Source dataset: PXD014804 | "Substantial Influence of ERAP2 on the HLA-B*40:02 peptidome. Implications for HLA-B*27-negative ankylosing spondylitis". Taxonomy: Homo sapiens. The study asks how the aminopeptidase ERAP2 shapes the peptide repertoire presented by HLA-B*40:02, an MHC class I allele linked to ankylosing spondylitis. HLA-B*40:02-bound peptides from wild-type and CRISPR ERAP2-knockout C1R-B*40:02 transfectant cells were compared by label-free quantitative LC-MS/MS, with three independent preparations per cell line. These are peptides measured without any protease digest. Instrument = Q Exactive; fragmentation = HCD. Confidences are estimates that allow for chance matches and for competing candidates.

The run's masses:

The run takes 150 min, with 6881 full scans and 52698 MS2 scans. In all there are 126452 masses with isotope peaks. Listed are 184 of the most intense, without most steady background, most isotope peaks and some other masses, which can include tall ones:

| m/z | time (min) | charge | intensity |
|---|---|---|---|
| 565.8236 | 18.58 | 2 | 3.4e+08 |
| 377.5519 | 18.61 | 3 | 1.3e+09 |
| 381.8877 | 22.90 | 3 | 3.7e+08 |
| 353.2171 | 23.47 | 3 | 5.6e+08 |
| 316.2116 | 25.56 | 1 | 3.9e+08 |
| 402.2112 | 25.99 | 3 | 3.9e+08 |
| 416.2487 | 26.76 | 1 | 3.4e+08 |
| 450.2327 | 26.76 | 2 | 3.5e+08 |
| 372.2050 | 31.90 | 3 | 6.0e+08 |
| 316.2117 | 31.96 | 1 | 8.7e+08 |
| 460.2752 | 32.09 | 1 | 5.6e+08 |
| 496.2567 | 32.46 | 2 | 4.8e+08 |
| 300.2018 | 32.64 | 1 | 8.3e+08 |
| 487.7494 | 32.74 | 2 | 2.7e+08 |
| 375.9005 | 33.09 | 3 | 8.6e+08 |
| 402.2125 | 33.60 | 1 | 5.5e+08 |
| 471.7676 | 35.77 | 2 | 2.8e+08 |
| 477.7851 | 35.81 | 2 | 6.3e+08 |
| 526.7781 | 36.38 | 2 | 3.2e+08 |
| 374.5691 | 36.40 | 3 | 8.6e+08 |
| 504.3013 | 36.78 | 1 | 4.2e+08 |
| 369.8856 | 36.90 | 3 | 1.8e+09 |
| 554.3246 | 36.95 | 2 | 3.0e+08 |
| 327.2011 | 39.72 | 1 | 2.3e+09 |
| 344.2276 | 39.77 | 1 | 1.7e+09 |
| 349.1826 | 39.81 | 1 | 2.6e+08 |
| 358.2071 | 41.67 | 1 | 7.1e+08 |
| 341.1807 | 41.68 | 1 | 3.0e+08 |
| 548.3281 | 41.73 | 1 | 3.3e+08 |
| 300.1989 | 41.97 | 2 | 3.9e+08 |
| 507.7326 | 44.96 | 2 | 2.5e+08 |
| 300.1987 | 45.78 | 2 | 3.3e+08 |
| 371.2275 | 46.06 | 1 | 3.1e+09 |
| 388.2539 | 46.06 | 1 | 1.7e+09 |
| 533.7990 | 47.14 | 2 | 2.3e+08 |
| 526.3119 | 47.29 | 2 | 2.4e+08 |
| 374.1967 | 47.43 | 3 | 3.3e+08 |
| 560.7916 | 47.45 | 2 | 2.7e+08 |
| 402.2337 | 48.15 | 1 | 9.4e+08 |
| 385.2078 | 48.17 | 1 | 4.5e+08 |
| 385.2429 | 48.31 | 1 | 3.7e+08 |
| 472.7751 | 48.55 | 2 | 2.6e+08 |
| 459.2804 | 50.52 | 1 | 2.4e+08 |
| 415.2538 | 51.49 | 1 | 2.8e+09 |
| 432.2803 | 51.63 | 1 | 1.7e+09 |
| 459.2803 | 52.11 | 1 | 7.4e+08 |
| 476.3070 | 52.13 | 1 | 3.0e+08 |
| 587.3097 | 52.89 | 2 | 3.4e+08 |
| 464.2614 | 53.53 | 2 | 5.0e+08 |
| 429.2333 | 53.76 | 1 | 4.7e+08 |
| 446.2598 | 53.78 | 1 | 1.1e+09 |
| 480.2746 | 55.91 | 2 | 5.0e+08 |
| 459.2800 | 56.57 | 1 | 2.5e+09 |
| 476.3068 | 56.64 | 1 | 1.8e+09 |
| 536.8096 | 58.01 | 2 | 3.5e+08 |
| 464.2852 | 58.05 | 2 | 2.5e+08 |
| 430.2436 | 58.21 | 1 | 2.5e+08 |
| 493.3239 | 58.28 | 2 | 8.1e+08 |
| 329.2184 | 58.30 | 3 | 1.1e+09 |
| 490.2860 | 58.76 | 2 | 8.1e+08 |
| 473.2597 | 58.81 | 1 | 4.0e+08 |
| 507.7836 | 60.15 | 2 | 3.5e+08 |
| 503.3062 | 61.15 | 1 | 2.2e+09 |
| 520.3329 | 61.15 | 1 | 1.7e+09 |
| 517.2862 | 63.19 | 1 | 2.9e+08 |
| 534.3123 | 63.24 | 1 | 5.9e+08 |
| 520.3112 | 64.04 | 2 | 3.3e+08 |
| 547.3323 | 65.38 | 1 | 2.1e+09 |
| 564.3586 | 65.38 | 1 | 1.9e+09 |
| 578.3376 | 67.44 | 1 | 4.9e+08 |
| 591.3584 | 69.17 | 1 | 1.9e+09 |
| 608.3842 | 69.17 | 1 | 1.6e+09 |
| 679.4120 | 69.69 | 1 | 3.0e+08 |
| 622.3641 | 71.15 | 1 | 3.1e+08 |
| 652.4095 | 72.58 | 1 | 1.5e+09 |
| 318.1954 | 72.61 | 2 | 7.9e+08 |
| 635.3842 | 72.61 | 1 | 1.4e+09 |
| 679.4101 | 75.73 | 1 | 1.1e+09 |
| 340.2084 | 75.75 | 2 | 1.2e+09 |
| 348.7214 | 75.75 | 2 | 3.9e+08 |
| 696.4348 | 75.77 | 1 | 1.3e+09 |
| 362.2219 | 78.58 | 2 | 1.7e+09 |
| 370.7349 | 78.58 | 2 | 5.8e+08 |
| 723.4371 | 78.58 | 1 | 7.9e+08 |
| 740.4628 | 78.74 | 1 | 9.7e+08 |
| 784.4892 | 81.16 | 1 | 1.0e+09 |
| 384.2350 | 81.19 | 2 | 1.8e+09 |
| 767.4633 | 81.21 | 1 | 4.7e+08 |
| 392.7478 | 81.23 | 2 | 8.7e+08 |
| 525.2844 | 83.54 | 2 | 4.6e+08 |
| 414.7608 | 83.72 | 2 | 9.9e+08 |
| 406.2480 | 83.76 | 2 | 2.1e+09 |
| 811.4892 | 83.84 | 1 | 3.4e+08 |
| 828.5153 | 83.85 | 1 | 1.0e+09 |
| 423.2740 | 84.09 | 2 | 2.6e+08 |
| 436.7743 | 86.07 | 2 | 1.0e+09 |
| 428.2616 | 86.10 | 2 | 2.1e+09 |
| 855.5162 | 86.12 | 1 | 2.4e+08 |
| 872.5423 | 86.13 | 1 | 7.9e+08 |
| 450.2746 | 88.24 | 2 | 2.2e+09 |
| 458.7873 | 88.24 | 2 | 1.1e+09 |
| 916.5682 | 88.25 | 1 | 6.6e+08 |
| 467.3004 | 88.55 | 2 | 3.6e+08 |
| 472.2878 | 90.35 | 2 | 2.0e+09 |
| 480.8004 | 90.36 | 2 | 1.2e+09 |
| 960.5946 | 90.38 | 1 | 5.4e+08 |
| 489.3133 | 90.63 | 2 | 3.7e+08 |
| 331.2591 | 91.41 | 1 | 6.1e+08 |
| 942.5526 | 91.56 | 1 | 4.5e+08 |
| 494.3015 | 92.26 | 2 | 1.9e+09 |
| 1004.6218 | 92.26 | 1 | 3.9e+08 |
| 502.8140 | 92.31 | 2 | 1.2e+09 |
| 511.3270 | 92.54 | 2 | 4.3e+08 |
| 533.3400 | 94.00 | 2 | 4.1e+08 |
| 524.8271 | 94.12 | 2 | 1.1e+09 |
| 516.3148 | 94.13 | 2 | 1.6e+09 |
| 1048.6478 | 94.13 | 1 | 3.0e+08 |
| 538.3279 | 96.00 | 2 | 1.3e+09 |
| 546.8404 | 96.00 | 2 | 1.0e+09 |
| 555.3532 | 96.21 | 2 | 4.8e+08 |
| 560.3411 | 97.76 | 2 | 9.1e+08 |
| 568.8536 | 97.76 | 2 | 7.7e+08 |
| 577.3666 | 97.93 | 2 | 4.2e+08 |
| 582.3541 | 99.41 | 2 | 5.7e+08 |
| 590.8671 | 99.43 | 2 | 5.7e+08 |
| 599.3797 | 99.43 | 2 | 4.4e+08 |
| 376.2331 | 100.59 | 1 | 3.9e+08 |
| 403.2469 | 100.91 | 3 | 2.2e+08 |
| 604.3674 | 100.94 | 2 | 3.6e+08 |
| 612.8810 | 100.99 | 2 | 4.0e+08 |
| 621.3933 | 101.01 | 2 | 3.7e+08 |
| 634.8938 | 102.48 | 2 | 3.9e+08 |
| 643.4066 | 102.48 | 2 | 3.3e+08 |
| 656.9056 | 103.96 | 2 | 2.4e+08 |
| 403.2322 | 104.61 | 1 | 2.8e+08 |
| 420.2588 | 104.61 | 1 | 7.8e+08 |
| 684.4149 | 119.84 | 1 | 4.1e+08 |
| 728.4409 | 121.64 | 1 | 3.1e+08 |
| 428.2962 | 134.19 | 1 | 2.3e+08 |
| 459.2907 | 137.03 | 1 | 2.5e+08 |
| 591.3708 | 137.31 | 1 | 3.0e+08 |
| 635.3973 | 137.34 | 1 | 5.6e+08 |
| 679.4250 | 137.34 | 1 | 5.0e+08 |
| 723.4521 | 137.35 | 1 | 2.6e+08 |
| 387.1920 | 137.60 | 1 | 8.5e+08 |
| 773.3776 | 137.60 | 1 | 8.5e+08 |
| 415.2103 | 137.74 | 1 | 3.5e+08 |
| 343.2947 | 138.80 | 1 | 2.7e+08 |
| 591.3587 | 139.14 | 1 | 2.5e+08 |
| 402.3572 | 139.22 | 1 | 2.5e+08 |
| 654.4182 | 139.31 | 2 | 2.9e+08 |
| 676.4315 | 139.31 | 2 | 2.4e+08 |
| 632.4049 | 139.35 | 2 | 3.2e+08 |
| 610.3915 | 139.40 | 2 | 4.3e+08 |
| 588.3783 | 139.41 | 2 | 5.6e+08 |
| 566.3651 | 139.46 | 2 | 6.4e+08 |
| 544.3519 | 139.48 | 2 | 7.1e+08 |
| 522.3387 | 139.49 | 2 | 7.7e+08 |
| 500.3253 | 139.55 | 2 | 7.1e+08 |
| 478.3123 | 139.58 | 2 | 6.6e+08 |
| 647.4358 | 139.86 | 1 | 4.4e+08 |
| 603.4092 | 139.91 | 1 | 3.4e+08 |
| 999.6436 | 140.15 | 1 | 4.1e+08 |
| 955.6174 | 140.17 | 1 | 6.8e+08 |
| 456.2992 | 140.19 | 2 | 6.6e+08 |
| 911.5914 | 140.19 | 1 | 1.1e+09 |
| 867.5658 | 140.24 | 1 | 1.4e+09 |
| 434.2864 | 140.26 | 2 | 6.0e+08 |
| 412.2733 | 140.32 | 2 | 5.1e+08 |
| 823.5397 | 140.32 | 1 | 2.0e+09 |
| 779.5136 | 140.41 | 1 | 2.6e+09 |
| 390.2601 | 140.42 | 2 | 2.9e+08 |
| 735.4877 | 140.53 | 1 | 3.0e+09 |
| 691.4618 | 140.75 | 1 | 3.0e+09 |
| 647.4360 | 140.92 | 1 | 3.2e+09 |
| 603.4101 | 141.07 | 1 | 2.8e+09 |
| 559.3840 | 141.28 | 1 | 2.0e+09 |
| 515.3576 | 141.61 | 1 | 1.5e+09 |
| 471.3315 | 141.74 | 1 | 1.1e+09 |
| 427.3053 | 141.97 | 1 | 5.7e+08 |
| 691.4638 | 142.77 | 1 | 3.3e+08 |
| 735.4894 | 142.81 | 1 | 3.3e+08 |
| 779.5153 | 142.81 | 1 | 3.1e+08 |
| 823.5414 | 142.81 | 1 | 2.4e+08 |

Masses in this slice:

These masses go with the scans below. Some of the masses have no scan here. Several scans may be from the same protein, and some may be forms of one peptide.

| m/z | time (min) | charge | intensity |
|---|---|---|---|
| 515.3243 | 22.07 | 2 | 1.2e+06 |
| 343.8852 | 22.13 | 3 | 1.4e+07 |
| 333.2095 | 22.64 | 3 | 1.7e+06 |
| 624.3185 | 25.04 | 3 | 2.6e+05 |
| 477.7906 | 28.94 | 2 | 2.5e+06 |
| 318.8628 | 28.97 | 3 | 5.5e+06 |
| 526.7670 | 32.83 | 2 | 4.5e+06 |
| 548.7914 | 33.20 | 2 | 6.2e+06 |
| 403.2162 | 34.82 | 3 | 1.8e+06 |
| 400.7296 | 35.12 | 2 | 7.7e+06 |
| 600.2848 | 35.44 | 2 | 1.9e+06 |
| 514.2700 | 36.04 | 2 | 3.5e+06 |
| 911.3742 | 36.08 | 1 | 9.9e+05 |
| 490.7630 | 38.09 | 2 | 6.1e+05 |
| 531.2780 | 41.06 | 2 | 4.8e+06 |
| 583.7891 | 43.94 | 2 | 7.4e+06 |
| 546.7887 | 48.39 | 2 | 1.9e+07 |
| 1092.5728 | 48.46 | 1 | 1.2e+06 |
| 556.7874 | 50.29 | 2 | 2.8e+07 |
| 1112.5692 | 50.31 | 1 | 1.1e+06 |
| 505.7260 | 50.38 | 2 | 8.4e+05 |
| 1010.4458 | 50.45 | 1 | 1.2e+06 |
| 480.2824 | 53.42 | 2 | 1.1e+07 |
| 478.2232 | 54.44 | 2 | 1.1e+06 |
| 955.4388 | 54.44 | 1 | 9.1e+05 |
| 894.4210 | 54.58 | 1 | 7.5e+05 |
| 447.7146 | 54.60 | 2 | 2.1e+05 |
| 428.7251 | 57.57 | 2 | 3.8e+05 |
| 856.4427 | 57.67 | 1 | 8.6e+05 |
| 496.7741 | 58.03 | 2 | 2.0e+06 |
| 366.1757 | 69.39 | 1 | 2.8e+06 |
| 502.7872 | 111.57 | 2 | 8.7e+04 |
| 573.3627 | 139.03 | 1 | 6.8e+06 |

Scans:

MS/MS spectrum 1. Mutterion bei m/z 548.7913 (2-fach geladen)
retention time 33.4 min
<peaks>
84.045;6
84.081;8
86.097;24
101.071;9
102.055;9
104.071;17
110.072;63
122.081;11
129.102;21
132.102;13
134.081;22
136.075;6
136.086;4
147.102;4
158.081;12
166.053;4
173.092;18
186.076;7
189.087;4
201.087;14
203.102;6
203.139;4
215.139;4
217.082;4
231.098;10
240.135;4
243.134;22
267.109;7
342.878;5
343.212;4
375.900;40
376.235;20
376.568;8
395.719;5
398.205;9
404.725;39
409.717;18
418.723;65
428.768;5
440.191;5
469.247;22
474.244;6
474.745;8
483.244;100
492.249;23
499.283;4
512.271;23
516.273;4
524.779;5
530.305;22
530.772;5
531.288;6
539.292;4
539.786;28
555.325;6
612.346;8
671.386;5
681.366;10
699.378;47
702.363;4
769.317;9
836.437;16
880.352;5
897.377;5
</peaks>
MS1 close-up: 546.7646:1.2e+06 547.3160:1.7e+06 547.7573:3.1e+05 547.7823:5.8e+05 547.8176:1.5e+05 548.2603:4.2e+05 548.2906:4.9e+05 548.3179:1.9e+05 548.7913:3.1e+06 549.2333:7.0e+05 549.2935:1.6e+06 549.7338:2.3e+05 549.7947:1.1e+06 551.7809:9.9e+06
Hits:
  REVVAGSHEL: 99%
From: Spectrin beta chain, non-erythrocytic 1 (SPTBN1, Q01082)
Identified fragments:
132.102,y1 +L
398.205,y3 +HE
555.325,b5
612.346,b6 +G
699.378,b7 +S
836.437,b8 +H
418.723,b8^2
483.244,b9^2 +E
243.134,y2-18
681.366,b7-18
409.717,b8-18^2
671.386,a7
539.786,precursor-18^2
267.109,int. HE
84.045,imm. E-18
86.097,imm. L/I
102.055,imm. E
110.072,imm. H

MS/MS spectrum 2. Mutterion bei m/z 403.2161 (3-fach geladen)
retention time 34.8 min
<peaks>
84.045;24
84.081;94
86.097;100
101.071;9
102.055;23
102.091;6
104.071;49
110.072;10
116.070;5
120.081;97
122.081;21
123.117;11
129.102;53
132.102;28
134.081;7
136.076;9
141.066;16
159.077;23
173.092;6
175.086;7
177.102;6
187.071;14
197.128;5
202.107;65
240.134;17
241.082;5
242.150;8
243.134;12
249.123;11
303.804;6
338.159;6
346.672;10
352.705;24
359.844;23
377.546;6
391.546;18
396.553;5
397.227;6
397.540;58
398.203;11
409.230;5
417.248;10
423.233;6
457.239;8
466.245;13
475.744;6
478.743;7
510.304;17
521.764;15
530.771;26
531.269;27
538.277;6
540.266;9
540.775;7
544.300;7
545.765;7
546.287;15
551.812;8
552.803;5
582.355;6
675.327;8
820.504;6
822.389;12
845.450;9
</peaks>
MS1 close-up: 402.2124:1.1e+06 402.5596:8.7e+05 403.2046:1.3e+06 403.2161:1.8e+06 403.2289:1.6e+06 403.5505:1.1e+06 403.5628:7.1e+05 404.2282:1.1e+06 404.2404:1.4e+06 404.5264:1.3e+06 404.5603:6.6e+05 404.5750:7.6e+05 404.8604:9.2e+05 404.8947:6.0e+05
Hits:
  KEKFEEERL: 99%
From: Kinesin-like protein KIF16B (KIF16B, Q96L93)
Identified fragments:
132.102,y1 +L
417.248,y3 +ER
546.287,y4 +E
675.327,y5 +E
822.389,y6 +F
475.744,y7^2 +K
540.266,y8^2 +E
531.269,y8-18^2
240.134,b2-18
397.540,precursor-17^3
84.045,imm. E-18
84.081,imm. K-17
86.097,imm. L/I
102.055,imm. E
120.081,imm. F

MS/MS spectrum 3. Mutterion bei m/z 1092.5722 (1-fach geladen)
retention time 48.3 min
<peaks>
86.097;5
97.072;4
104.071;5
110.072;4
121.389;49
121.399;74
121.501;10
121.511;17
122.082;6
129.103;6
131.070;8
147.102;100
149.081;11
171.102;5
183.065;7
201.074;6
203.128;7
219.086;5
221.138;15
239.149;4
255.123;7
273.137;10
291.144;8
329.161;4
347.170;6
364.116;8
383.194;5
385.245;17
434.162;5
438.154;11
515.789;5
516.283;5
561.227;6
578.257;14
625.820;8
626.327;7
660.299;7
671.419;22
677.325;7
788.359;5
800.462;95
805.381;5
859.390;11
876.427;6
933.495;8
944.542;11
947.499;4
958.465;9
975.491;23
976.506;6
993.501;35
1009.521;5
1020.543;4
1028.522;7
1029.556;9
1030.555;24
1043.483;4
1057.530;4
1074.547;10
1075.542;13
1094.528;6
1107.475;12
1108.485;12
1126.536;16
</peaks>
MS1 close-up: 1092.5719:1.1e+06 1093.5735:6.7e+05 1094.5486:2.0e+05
Hits:
  YEERVQAVV: 99%
From: Spectrin beta chain, non-erythrocytic 1 (SPTBN1, Q01082)
Identified fragments:
671.419,y6
800.462,y7 +E
578.257,b4
677.325,b5 +V
805.381,b6 +Q
876.427,b7 +A
975.491,b8 +V
561.227,b4-17
660.299,b5-17
788.359,b6-17
859.390,b7-17
958.465,b8-17
947.499,a8
1075.542,precursor-17

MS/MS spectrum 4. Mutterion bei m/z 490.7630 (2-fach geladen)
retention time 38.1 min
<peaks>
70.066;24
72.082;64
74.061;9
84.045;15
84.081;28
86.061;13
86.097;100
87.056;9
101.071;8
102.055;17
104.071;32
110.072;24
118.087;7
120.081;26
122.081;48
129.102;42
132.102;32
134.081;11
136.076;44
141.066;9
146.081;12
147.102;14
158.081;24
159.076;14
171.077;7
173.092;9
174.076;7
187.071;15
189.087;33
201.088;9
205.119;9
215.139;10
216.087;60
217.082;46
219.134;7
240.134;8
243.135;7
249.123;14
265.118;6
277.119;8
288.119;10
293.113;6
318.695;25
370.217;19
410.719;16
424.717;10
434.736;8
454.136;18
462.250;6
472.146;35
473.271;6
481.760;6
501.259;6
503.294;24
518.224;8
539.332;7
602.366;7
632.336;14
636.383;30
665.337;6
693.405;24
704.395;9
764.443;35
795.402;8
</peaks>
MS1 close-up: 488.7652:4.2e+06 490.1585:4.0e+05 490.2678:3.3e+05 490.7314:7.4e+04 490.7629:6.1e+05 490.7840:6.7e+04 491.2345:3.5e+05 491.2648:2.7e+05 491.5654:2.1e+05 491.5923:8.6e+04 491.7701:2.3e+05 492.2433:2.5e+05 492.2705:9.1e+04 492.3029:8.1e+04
Hits:
  SEAGPGPRPL: 99%
From: DNA mismatch repair protein Msh6 (MSH6, P52701)
Identified fragments:
132.102,y1 +L
539.332,y5
636.383,y6 +P
318.695,y6^2
693.405,y7 +G
764.443,y8 +A
217.082,b2 +SE
288.119,b3 +A
189.087,a2
481.760,precursor-18^2
70.066,imm. P
84.045,imm. E-18
86.097,imm. L/I
102.055,imm. E

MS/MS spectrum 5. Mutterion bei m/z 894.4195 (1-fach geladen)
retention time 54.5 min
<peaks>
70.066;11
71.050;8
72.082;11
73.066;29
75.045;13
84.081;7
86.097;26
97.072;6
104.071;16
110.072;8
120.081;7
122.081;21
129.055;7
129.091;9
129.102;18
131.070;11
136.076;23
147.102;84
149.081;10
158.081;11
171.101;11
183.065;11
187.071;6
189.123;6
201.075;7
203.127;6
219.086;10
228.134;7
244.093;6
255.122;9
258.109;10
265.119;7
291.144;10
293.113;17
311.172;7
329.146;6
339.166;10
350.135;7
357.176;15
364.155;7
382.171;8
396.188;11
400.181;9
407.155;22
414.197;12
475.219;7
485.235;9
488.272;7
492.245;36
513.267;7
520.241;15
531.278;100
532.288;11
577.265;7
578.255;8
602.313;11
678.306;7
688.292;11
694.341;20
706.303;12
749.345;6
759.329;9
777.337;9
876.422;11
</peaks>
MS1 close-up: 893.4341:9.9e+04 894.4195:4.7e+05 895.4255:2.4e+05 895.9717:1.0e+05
Hits:
  YEGGIGEAV: 99%
From: Transketolase (TKT, P29401)
Identified fragments:
189.123,y2 +AV
488.272,y5 +IGE
602.313,y7 +GG
293.113,b2 +YE
350.135,b3 +G
407.155,b4 +G
520.241,b5 +I
577.265,b6 +G
706.303,b7 +E
777.337,b8 +A
357.176,y4-18
688.292,b7-18
759.329,b8-18
265.119,a2
492.245,a5
678.306,a7
749.345,a8
228.134,int. GGI
244.093,int. EGG
258.109,int. GEA
72.082,imm. V
86.097,imm. L/I
136.076,imm. Y

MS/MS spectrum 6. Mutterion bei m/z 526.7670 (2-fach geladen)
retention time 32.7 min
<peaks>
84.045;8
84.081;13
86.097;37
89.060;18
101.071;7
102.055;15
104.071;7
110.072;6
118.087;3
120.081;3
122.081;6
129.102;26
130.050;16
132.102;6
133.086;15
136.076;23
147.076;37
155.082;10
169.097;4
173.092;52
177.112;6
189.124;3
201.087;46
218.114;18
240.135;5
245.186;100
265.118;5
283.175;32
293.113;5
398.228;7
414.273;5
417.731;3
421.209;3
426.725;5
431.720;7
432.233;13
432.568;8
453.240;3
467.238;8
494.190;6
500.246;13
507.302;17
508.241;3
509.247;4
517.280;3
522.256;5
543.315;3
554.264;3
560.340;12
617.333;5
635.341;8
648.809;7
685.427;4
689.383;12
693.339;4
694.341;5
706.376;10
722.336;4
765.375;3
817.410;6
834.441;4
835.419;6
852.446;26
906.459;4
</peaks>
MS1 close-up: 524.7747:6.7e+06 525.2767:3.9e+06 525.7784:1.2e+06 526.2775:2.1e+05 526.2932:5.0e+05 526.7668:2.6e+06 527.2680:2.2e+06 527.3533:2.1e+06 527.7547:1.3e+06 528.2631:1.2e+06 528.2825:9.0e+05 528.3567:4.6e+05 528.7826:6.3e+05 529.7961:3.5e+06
Hits:
  AEYEKTIAQ: 99%
From: Transforming acidic coiled-coil-containing protein 1 (TACC1, O75410) (or a close relative)
Identified fragments:
147.076,y1 +Q
218.114,y2 +A
560.340,y5 +KTI
689.383,y6 +E
852.446,y7 +Y
426.725,y7^2
201.087,b2 +AE
722.336,b6
835.419,b7 +I
906.459,b8 +A
130.050,y1-17
543.315,y5-17
834.441,y7-18
817.410,b7-18
173.092,a2
694.341,a6
265.118,int. EY-28
293.113,int. EY
414.273,int. KTIA
421.209,int. YEK
522.256,int. YEKT
84.045,imm. E-18
84.081,imm. K-17
86.097,imm. L/I
101.071,imm. Q
102.055,imm. E
136.076,imm. Y

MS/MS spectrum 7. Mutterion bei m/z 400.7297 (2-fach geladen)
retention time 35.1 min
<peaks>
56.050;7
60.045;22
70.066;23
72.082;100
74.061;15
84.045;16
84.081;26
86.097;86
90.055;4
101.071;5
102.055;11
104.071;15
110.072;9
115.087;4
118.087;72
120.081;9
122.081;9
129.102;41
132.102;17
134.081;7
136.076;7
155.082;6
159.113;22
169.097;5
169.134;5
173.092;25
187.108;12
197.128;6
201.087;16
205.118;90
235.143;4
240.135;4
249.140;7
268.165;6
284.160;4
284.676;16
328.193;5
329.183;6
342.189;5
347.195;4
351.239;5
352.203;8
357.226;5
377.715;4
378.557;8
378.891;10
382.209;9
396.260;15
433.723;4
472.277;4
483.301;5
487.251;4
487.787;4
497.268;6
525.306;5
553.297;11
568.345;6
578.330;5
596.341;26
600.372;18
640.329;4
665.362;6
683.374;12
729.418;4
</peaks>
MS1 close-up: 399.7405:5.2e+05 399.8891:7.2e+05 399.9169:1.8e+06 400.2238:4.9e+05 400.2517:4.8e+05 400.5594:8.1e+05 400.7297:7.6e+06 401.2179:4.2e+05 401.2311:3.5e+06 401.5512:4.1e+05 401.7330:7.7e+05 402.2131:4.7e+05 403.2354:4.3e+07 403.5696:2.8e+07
Hits:
  AEKAPVSV: 99%
From: Transforming acidic coiled-coil-containing protein 1 (TACC1, O75410)
Identified fragments:
118.087,y1 +V
205.118,y2 +S
472.277,y5 +APV
600.372,y6 +K
729.418,y7 +E
201.087,b2 +AE
329.183,b3 +K
497.268,b5 +AP
249.140,b5^2
596.341,b6 +V
683.374,b7 +S
342.189,b7^2
187.108,y2-18
382.209,b4-18
240.135,b5-18^2
578.330,b6-18
665.362,b7-18
173.092,a2
568.345,a6
169.097,int. AP
169.134,int. PV-28
197.128,int. PV
268.165,int. APV
284.160,int. PVS
396.260,int. KAPV
60.045,imm. S
70.066,imm. P
72.082,imm. V
84.045,imm. E-18
84.081,imm. K-17
102.055,imm. E

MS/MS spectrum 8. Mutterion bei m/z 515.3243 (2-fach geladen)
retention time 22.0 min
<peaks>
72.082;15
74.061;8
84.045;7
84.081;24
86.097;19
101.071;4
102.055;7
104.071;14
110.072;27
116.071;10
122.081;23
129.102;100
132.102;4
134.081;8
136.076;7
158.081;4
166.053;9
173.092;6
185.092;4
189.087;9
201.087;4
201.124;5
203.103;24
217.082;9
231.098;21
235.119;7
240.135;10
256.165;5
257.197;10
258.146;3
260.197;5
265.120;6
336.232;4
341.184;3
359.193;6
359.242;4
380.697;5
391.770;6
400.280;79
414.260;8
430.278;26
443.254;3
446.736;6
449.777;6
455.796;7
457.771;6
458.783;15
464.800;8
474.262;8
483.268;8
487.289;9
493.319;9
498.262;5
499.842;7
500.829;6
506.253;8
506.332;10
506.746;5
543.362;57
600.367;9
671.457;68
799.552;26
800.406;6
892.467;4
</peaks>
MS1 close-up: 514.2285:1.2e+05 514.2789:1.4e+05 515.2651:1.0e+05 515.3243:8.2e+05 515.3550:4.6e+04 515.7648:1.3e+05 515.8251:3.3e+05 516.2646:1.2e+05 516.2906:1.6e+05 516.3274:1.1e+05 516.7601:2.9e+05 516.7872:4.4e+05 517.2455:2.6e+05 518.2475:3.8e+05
Hits:
  TEKKIARAL: 99%
From: RNA polymerase II-associated protein 3 (RPAP3, Q9H6T3)
Identified fragments:
132.102,y1 +L
359.242,y3 +RA
430.278,y4 +A
543.362,y5 +I
671.457,y6 +K
336.232,y6^2
799.552,y7 +K
400.280,y7^2
464.800,y8^2 +E
231.098,b2 +TE
359.193,b3 +K
487.289,b4 +K
600.367,b5 +I
414.260,b7^2 +AR
449.777,b8^2 +A
391.770,y7-17^2
455.796,y8-18^2
341.184,b3-18
74.061,a1
203.103,a2
240.135,int. EK-18
257.197,int. KK
258.146,int. EK
84.045,imm. E-18
84.081,imm. K-17
86.097,imm. L/I
102.055,imm. E

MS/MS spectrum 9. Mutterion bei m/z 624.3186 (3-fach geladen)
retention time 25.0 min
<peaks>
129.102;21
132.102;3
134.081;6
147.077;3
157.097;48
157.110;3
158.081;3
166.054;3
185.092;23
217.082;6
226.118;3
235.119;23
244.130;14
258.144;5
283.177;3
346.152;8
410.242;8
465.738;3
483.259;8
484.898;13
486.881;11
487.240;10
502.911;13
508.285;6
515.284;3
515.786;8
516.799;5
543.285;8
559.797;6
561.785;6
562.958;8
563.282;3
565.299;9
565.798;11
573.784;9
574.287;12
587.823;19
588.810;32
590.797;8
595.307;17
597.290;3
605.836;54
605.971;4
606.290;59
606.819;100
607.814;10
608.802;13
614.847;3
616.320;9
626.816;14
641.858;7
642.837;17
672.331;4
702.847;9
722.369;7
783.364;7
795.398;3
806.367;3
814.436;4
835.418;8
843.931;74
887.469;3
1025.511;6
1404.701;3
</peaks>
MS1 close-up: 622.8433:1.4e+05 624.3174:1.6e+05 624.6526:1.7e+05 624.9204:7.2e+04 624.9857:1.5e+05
Hits:
  SPPGKPQGPPQQEGNKPQ: 99%
From: Basic salivary proline-rich protein 4 (PRB4, P10163)
Identified fragments:
147.077,y1 +Q
244.130,y2 +P
543.285,y5 +GNK
672.331,y6 +E
1025.511,y9 +PQQ
561.785,y10^2 +P
1404.701,y13 +PQG
702.847,y13^2
795.398,y15^2 +GK
843.931,y16^2 +P
562.958,y16^3
595.307,y17^3 +P
185.092,b2 +SP
226.118,y2-18
783.364,y7-17
835.418,y16-17^2
157.097,a2
283.177,int. PGK
508.285,int. PGKPQ

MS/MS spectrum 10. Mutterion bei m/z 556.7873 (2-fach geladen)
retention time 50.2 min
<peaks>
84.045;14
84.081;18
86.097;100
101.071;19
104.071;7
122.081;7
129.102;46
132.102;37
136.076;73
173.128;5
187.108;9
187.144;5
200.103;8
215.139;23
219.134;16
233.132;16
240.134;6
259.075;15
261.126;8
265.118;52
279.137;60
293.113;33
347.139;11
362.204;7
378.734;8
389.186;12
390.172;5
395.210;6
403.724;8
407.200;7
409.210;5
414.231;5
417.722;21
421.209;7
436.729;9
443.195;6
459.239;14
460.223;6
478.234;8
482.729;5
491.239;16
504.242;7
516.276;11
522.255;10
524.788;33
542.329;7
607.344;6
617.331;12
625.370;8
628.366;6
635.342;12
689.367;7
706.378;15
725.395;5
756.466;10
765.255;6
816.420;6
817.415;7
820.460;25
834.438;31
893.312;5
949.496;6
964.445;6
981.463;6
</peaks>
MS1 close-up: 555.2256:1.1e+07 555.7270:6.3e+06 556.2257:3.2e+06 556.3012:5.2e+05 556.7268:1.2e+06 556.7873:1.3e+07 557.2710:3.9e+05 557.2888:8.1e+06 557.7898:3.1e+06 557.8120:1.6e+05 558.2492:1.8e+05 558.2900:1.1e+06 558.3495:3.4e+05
Hits:
  YEKTIAQM[Oxidation]I: 99%
From: Transforming acidic coiled-coil-containing protein 1 (TACC1, O75410) (or a close relative)
Identified fragments:
132.102,y1 +I
279.137,y2 +M[Oxidation]
407.200,y3 +Q
478.234,y4 +A
820.460,y7 +KTI
949.496,y8 +E
293.113,b2 +YE
421.209,b3 +K
522.255,b4 +T
635.342,b5 +I
706.378,b6 +A
834.438,b7 +Q
417.722,b7^2
981.463,b8 +M[Oxidation]
491.239,b8^2
215.139,y2-64
261.126,y2-18
389.186,y3-18
390.172,y3-17
414.231,y4-64
460.223,y4-18
628.366,y6-64
756.466,y7-64
504.242,b4-18
617.331,b5-18
816.420,b7-18
817.415,b7-17
409.210,b7-17^2
964.445,b8-17
482.729,b8-17^2
265.118,a2
607.344,a5
524.788,precursor-64^2
200.103,int. AQ
347.139,int. AQM[Oxidation]
84.045,imm. E-18
84.081,imm. K-17
86.097,imm. L/I
101.071,imm. Q
136.076,imm. Y

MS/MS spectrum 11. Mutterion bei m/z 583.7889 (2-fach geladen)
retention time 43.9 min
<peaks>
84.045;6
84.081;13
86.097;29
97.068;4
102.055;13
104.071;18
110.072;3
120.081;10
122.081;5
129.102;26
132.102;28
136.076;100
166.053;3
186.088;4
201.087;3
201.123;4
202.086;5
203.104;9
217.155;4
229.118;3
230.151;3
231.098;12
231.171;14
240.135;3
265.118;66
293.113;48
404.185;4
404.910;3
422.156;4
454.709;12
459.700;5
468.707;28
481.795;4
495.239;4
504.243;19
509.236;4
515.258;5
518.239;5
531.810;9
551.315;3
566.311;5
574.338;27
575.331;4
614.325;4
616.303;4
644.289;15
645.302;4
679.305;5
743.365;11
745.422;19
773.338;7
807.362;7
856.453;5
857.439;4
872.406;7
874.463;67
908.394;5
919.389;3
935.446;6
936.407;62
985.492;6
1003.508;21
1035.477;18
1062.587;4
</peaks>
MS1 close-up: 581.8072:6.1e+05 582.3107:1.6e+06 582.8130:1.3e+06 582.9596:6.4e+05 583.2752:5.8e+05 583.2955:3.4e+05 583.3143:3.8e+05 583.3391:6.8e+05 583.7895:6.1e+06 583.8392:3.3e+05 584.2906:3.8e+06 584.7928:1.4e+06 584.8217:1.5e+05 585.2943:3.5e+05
Hits:
  YEETRQEVL: 99%
From: Transforming acidic coiled-coil-containing protein 1 (TACC1, O75410)
Identified fragments:
132.102,y1 +L
231.171,y2 +V
745.422,y6
874.463,y7 +E
1003.508,y8 +E
293.113,b2 +YE
422.156,b3 +E
679.305,b5 +TR
807.362,b6 +Q
404.185,b6^2
936.407,b7 +E
468.707,b7^2
1035.477,b8 +V
518.239,b8^2
856.453,y7-18
857.439,y7-17
985.492,y8-18
919.389,b7-17
459.700,b7-18^2
509.236,b8-18^2
265.118,a2
201.123,int. EV-28
203.104,int. ET-28
229.118,int. EV
231.098,int. ET
515.258,int. ETRQ
84.045,imm. E-18
86.097,imm. L/I
102.055,imm. E
136.076,imm. Y

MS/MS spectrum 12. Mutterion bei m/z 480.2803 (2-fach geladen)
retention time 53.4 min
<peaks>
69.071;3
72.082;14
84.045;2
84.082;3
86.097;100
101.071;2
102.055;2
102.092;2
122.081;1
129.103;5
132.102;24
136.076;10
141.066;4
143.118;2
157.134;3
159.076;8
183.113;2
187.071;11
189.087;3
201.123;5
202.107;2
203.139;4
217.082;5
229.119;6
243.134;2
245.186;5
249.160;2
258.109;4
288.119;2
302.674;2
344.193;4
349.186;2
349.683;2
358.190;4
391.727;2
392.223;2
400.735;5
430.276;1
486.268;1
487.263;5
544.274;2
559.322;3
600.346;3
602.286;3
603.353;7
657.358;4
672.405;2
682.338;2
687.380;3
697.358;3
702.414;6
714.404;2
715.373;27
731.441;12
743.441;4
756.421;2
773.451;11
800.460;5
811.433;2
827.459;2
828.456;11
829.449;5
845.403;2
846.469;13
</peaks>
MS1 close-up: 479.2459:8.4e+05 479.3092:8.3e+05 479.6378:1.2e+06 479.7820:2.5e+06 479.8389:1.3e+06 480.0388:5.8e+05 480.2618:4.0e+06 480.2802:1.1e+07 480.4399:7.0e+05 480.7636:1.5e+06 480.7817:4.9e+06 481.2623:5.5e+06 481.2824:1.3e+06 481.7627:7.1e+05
Hits:
  IDTRTQIL: 80%
  something unlisted: 20%
From: Spectrin beta chain, non-erythrocytic 1 (SPTBN1, Q01082), if the peptide is right
Identified fragments:
132.102,y1 +L
245.186,y2 +I
731.441,y6
846.469,y7 +D
229.119,b2 +ID
486.268,b4 +TR
715.373,b6 +TQ
358.190,b6^2
828.456,b7 +I
829.449,y7-17
697.358,b6-18
349.186,b6-18^2
811.433,b7-17
201.123,a2
687.380,a6
800.460,a7
189.087,int. DT-28
217.082,int. DT
487.263,int. TRTQ
84.045,imm. Q-17
86.097,imm. L/I
101.071,imm. Q

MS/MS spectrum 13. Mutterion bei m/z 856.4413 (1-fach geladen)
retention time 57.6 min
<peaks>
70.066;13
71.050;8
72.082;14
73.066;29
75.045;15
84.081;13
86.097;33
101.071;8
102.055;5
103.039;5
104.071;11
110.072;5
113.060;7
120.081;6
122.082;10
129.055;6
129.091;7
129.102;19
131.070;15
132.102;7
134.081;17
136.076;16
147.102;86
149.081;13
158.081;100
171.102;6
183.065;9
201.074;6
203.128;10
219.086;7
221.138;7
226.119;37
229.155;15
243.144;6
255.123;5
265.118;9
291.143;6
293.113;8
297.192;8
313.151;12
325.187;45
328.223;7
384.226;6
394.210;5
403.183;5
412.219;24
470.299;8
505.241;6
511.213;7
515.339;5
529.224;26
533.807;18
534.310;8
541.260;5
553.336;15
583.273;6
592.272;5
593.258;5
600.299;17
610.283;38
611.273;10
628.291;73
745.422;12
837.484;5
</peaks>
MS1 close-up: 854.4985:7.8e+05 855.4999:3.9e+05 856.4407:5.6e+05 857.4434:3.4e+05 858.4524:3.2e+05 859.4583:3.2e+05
Hits:
  SESPQVPL: 99%
From: Polycomb group protein ASXL1 (ASXL1, Q8IXJ9)
Identified fragments:
132.102,y1 +L
229.155,y2 +P
328.223,y3 +V
553.336,y5 +PQ
529.224,b5
628.291,b6 +V
511.213,b5-18
610.283,b6-18
611.273,b6-17
600.299,a6
313.151,int. SPQ
325.187,int. PQV
412.219,int. SPQV
70.066,imm. P
72.082,imm. V
86.097,imm. L/I
101.071,imm. Q
102.055,imm. E

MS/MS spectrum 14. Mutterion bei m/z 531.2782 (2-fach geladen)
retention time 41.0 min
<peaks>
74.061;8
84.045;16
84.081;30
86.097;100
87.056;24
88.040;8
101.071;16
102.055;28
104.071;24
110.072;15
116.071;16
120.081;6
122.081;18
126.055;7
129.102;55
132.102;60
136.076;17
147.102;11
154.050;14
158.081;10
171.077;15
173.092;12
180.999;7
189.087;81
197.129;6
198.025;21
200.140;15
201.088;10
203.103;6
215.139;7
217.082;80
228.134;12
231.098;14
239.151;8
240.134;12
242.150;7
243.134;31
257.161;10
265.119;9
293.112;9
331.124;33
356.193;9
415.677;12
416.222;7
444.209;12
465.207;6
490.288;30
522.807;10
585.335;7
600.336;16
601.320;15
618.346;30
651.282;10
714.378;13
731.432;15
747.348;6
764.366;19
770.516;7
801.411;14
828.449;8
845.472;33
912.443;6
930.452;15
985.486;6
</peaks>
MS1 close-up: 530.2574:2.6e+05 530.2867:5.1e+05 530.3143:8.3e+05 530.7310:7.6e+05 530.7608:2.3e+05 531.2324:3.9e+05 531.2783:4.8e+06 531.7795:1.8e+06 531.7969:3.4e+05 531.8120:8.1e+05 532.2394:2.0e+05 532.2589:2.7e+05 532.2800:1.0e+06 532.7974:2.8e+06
Hits:
  SENLQKTEL: 99%
From: Nuclear receptor coactivator 7 (NCOA7, Q8NI08)
Identified fragments:
132.102,y1 +L
490.288,y4 +KTE
618.346,y5 +Q
731.432,y6 +L
845.472,y7 +N
217.082,b2 +SE
331.124,b3 +N
444.209,b4 +L
801.411,b7 +QKT
930.452,b8 +E
243.134,y2-18
600.336,y5-18
601.320,y5-17
828.449,y7-17
912.443,b8-18
189.087,a2
200.140,int. NL-28
203.103,int. TE-28
228.134,int. NL
231.098,int. TE
242.150,int. LQ
257.161,int. QK
356.193,int. NLQ
74.061,imm. T
84.045,imm. E-18
84.081,imm. K-17
86.097,imm. L/I
87.056,imm. N
101.071,imm. Q
102.055,imm. E

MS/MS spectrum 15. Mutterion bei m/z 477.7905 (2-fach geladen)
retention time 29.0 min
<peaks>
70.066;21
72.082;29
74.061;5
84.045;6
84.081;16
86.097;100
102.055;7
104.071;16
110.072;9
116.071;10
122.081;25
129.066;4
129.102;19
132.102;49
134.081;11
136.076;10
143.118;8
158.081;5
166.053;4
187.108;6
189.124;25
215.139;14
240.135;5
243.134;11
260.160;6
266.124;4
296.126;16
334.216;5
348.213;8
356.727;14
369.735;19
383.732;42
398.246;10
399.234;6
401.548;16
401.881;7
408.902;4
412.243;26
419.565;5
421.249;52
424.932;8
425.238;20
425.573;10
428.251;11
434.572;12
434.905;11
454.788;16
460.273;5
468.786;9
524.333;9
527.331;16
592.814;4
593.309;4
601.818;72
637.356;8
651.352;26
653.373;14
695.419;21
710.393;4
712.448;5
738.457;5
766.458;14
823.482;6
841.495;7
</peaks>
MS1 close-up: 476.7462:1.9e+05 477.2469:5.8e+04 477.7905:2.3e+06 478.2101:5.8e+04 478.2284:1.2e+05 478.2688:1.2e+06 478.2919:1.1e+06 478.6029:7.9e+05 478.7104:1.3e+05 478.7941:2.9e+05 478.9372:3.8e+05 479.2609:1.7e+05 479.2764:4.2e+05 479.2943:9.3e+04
Hits:
  LERKPAAGL: 99%
From: Reticulon-4 (RTN4, Q9NQC3)
Identified fragments:
132.102,y1 +L
189.124,y2 +G
260.160,y3 +A
428.251,y5 +PA
712.448,y7 +RK
356.727,y7^2
841.495,y8 +E
421.249,y8^2
243.134,b2 +LE
399.234,b3 +R
527.331,b4 +K
695.419,b6 +PA
348.213,b6^2
766.458,b7 +A
383.732,b7^2
823.482,b8 +G
412.243,b8^2
215.139,a2
738.457,a7
468.786,precursor-18^2
129.066,int. AG
240.135,int. PAA
70.066,imm. P
84.045,imm. E-18
84.081,imm. K-17
86.097,imm. L/I
102.055,imm. E

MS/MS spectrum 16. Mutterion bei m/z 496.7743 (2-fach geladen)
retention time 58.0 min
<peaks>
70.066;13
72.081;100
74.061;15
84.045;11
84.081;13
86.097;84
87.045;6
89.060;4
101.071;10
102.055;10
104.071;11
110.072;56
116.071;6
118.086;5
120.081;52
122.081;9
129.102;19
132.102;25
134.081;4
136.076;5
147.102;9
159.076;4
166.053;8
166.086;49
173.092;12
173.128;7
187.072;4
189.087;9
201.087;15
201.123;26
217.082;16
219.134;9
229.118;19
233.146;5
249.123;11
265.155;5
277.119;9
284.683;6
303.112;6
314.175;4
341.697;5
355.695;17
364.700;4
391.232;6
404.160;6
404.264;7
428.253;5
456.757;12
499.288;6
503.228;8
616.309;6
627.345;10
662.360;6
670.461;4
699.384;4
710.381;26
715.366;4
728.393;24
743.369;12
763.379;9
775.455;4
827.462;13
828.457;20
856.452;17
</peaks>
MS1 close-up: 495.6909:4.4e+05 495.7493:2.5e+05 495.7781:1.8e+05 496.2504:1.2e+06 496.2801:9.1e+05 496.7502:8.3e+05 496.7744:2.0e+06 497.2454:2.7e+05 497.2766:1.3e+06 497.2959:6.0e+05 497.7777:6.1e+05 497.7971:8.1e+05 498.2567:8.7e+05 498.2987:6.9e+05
Hits:
  KEGIAQTVF: 99%
From: Glutathione synthetase (GSS, P48637)
Identified fragments:
166.086,y1 +F
265.155,y2 +V
428.253,b4
499.288,b5 +A
627.345,b6 +Q
314.175,b6^2
728.393,b7 +T
364.700,b7^2
827.462,b8 +V
710.381,b7-18
355.695,b7-18^2
159.076,int. EG-28
173.128,int. TV-28
187.072,int. EG
201.123,int. TV
72.081,imm. V
74.061,imm. T
84.045,imm. E-18
84.081,imm. K-17
86.097,imm. L/I
101.071,imm. Q
102.055,imm. E
120.081,imm. F

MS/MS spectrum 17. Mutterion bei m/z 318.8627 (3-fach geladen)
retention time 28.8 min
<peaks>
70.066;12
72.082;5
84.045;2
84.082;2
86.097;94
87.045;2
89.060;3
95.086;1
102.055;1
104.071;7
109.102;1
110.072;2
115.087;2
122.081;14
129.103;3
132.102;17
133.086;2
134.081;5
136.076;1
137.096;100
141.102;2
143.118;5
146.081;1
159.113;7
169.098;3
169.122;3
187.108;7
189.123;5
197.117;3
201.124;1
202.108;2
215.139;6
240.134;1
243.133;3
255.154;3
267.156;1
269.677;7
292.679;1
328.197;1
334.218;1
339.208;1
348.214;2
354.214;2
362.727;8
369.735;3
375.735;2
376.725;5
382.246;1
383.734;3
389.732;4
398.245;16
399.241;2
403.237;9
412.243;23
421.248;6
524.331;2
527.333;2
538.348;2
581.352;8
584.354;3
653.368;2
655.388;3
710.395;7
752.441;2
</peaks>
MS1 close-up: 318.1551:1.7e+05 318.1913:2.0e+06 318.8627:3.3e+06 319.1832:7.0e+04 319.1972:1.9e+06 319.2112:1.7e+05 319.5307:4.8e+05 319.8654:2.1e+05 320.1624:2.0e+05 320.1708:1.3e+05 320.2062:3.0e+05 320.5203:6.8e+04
The same neutral mass as scan 15, at another charge and at about the same time. Shared peaks include scan 15's b2, b4, b6^2, b7^2, b8^2, y1, y2 and y8^2.
Hits:
  LERKPAAGL: 99%
From: Reticulon-4 (RTN4, Q9NQC3)
Identified fragments:
132.102,y1 +L
189.123,y2 +G
421.248,y8^2
243.133,b2 +LE
527.333,b4 +RK
348.214,b6^2 +PA
383.734,b7^2 +A
412.243,b8^2 +G
339.208,b6-18^2
403.237,b8-18^2
215.139,a2
141.102,int. PA-28
169.098,int. PA
240.134,int. PAA
70.066,imm. P
84.045,imm. E-18
84.082,imm. K-17
86.097,imm. L/I
102.055,imm. E

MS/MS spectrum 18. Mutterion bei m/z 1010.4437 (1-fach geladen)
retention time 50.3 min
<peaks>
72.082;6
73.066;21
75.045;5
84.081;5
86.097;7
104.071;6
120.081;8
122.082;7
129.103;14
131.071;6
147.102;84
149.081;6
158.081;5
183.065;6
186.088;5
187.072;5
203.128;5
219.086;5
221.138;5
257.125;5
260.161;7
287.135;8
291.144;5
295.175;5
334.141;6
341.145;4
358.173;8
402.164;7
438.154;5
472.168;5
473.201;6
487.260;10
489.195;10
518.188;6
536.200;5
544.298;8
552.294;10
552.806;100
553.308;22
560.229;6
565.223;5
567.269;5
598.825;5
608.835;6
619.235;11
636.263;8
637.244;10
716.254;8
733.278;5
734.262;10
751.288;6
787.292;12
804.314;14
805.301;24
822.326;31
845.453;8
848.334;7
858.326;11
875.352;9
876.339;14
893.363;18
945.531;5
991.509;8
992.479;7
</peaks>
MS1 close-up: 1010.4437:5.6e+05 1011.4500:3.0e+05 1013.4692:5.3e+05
Hits:
  GEFSDTNAAV: 99%
From: Transforming acidic coiled-coil-containing protein 1 (TACC1, O75410)
Identified fragments:
260.161,y3 +AAV
187.072,b2 +GE
334.141,b3 +F
536.200,b5 +SD
637.244,b6 +T
751.288,b7 +N
822.326,b8 +A
893.363,b9 +A
518.188,b5-18
619.235,b6-18
733.278,b7-18
734.262,b7-17
804.314,b8-18
805.301,b8-17
875.352,b9-18
876.339,b9-17
257.125,int. NAA
287.135,int. TNA
358.173,int. TNAA
402.164,int. DTNA
72.082,imm. V
120.081,imm. F

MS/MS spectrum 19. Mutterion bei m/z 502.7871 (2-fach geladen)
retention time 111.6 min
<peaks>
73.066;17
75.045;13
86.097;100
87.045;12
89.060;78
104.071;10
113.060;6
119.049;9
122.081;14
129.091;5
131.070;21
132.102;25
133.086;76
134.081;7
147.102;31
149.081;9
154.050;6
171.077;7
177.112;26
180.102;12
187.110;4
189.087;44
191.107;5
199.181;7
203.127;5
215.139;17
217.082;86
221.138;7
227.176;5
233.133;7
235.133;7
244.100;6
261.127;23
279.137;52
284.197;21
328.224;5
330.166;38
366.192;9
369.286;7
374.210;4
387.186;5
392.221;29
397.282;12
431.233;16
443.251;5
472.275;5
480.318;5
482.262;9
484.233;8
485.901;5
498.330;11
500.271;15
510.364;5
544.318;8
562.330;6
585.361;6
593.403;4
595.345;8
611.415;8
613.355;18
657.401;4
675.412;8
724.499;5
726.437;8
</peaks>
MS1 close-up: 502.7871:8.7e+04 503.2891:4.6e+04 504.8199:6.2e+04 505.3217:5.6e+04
Hits:
  SEIIGLLM[Oxidation]L: 99%
From: Fanconi anemia group I protein (FANCI, Q9NVI1)
Identified fragments:
132.102,y1 +L
279.137,y2 +M[Oxidation]
392.221,y3 +L
562.330,y5 +GL
675.412,y6 +I
217.082,b2 +SE
330.166,b3 +I
443.251,b4 +I
500.271,b5 +G
613.355,b6 +L
726.437,b7 +L
215.139,y2-64
261.127,y2-18
328.224,y3-64
374.210,y3-18
498.330,y5-64
611.415,y6-64
724.499,y7-64
482.262,b5-18
595.345,b6-18
189.087,a2
472.275,a5
585.361,a6
199.181,int. II-28
227.176,int. II
284.197,int. IIG
397.282,int. IIGL
431.233,int. GLLM[Oxidation]
86.097,imm. L/I

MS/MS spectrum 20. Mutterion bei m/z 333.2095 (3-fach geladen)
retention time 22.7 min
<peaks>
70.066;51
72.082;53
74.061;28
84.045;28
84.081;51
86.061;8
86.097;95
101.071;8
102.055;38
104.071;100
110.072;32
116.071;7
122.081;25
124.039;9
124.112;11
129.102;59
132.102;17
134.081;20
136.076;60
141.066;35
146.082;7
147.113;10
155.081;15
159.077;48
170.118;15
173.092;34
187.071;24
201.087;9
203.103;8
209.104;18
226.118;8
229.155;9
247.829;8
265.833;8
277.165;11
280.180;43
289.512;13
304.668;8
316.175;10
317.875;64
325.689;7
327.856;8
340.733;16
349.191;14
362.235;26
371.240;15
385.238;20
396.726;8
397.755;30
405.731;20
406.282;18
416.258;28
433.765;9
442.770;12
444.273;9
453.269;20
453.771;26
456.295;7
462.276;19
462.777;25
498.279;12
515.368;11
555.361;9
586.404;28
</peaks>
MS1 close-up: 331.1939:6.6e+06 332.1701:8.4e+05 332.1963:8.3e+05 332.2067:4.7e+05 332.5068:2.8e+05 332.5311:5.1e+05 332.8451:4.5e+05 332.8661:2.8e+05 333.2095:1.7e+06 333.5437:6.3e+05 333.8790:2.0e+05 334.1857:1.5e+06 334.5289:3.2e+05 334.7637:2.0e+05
Hits:
  GEKKVRAPL: 99%
From: Dynactin subunit 4 (DCTN4, Q9UJW0)
Identified fragments:
132.102,y1 +L
229.155,y2 +P
456.295,y4 +RA
555.361,y5 +V
406.282,y7^2 +KK
187.071,b2 +GE
385.238,b7^2
433.765,b8^2 +P
159.077,a2
70.066,imm. P
72.082,imm. V
84.045,imm. E-18
84.081,imm. K-17
86.097,imm. L/I
102.055,imm. E

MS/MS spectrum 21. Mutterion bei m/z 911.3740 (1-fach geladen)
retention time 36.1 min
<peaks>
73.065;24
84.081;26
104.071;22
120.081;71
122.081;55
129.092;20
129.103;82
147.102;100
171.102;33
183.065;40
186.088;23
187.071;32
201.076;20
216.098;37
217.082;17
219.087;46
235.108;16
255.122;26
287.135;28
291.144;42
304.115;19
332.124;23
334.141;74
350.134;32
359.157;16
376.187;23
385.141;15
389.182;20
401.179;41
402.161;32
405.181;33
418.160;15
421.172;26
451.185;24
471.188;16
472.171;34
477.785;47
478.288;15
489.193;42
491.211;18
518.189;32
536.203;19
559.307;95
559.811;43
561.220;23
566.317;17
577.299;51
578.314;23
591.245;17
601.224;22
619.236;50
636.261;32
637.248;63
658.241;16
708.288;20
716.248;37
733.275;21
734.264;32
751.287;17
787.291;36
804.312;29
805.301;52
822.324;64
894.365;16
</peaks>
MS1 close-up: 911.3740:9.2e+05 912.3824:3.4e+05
Relative to scan 18, the neutral mass is about 99.07 Da lighter. Recurring here: scan 18's b2, b3, b5, b6, b7 and b8.
Hits:
  GEFSDTNAA: 99%
From: Transforming acidic coiled-coil-containing protein 1 (TACC1, O75410)
Identified fragments:
376.187,y4
491.211,y5 +D
187.071,b2 +GE
334.141,b3 +F
421.172,b4 +S
536.203,b5 +D
637.248,b6 +T
751.287,b7 +N
822.324,b8 +A
359.157,y4-17
561.220,y6-17
708.288,y7-17
518.189,b5-18
619.236,b6-18
733.275,b7-18
734.264,b7-17
804.312,b8-18
805.301,b8-17
287.135,int. TNA
304.115,int. SDT
332.124,int. FSD-18
350.134,int. FSD
402.161,int. DTNA
418.160,int. SDTN
451.185,int. FSDT
120.081,imm. F

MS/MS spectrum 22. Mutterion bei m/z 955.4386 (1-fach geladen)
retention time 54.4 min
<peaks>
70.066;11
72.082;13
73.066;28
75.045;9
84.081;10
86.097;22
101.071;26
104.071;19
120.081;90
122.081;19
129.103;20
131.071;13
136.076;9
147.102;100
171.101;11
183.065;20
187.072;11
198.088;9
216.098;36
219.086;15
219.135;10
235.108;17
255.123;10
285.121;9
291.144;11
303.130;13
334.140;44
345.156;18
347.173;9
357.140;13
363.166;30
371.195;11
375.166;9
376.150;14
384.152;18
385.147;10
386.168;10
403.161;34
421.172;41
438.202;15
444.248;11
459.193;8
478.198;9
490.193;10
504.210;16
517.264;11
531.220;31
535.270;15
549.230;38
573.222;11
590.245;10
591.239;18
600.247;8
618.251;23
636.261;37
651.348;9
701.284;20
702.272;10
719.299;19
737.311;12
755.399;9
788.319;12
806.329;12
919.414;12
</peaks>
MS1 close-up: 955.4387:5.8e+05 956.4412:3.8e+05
Hits:
  ADFSQSTSI: 99%
From: Fanconi anemia group I protein (FANCI, Q9NVI1)
Identified fragments:
219.135,y2 +SI
535.270,y5 +QST
187.072,b2 +AD
334.140,b3 +F
421.172,b4 +S
549.230,b5 +Q
636.261,b6 +S
737.311,b7 +T
517.264,y5-18
403.161,b4-18
531.220,b5-18
618.251,b6-18
719.299,b7-18
806.329,b8-18
285.121,int. SQS-18
303.130,int. SQS
345.156,int. FSQ-18
363.166,int. FSQ
86.097,imm. L/I
101.071,imm. Q
120.081,imm. F

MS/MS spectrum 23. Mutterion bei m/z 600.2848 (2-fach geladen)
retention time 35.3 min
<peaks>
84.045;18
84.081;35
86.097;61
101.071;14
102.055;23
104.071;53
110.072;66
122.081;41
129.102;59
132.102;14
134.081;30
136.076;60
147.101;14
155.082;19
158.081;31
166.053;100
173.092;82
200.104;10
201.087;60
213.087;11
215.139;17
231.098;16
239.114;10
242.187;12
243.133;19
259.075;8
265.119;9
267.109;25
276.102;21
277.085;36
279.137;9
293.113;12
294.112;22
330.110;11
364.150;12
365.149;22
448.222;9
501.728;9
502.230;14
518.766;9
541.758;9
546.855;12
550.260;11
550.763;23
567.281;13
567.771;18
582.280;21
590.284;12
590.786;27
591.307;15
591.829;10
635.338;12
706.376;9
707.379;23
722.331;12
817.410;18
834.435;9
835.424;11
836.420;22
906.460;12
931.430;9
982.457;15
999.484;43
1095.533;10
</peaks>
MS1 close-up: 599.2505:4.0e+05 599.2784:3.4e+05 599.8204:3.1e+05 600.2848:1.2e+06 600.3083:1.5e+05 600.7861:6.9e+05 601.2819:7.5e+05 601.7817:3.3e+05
Against scan 6, this peptide measures about 147.04 Da heavier. Shared peaks include scan 6's b2, b6, b7 and b8. Moved by the same mass: that scan's y1 to 294.112 (y2 here), y2 to 365.149 (y3 here), y5 to 707.379 (y6 here), y6 to 836.420 (y7 here), y7 to 999.484 (y8 here).
Hits:
  AEYEKTIAQM[Oxidation]: 99%
From: Transforming acidic coiled-coil-containing protein 1 (TACC1, O75410) (or a close relative)
Identified fragments:
166.053,y1 +M[Oxidation]
294.112,y2 +Q
365.149,y3 +A
707.379,y6 +KTI
836.420,y7 +E
999.484,y8 +Y
201.087,b2 +AE
364.150,b3 +Y
722.331,b6 +EKT
835.424,b7 +I
906.460,b8 +A
276.102,y2-18
277.085,y2-17
982.457,y8-17
817.410,b7-18
173.092,a2
200.104,int. AQ
215.139,int. TI
265.119,int. EY-28
293.113,int. EY
84.045,imm. E-18
84.081,imm. K-17
86.097,imm. L/I
101.071,imm. Q
102.055,imm. E
136.076,imm. Y

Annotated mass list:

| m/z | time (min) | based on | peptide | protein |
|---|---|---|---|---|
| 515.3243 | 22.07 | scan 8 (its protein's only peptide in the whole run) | TEKKIARAL | RPAP3 (rests on one peptide) |
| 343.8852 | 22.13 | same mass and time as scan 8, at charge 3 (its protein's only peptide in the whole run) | TEKKIARAL | RPAP3 (rests on one peptide) |
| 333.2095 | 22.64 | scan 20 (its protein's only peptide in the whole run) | GEKKVRAPL | DCTN4 (rests on one peptide) |
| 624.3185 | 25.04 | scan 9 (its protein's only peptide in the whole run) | SPPGKPQGPPQQEGNKPQ | PRB4 (rests on one peptide) |
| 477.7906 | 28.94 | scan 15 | LERKPAAGL | RTN4 |
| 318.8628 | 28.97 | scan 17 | LERKPAAGL | RTN4 |
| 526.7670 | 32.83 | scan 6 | AEYEKTIAQ | TACC1 (or a close relative) |
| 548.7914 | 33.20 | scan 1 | REVVAGSHEL | SPTBN1 |
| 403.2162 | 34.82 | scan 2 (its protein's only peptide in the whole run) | KEKFEEERL | KIF16B (rests on one peptide) |
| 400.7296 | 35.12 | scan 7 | AEKAPVSV | TACC1 |
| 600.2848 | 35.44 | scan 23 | AEYEKTIAQM[Oxidation] | TACC1 (or a close relative) |
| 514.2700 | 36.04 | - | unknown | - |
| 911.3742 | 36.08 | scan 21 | GEFSDTNAA | TACC1 |
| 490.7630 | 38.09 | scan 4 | SEAGPGPRPL | MSH6 |
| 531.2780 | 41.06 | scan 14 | SENLQKTEL | NCOA7 |
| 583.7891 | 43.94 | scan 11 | YEETRQEVL | TACC1 |
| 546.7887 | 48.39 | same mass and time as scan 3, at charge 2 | YEERVQAVV | SPTBN1 |
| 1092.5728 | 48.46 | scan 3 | YEERVQAVV | SPTBN1 |
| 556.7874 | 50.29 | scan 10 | YEKTIAQM[Oxidation]I | TACC1 (or a close relative) |
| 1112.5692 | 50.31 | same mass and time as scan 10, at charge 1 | YEKTIAQM[Oxidation]I | TACC1 (or a close relative) |
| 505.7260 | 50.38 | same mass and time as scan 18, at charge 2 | GEFSDTNAAV | TACC1 |
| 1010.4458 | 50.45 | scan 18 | GEFSDTNAAV | TACC1 |
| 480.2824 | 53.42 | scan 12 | IDTRTQIL (uncertain) | SPTBN1, if the peptide is right |
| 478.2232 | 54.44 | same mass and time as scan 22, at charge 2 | ADFSQSTSI | FANCI |
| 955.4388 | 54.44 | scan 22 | ADFSQSTSI | FANCI |
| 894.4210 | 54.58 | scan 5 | YEGGIGEAV | TKT |
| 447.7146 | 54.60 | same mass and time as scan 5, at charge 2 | YEGGIGEAV | TKT |
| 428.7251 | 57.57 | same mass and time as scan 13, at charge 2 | SESPQVPL | ASXL1 |
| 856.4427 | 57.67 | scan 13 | SESPQVPL | ASXL1 |
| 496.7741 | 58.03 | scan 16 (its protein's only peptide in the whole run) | KEGIAQTVF | GSS (rests on one peptide) |
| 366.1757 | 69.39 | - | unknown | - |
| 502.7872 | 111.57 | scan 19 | SEIIGLLM[Oxidation]L | FANCI |
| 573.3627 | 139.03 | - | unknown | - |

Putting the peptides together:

- Scans 1 and 3: 2 peptides of Spectrin beta chain, non-erythrocytic 1 (SPTBN1, Q01082). These scans cover residues 474-482 and 1717-1726 of its 2364 residues. Scan 12 may belong here too.
- Scans 6, 7, 10, 11, 18, 21 and 23: 7 peptides of Transforming acidic coiled-coil-containing protein 1 (TACC1, O75410). These scans cover residues 245-254, 578-585, 628-636 and 643-653 of its 805 residues. 3 of the peptides could also come from a close relative.
- Scans 19 and 22: 2 peptides of Fanconi anemia group I protein (FANCI, Q9NVI1). These scans cover residues 87-95 and 727-735 of its 1328 residues.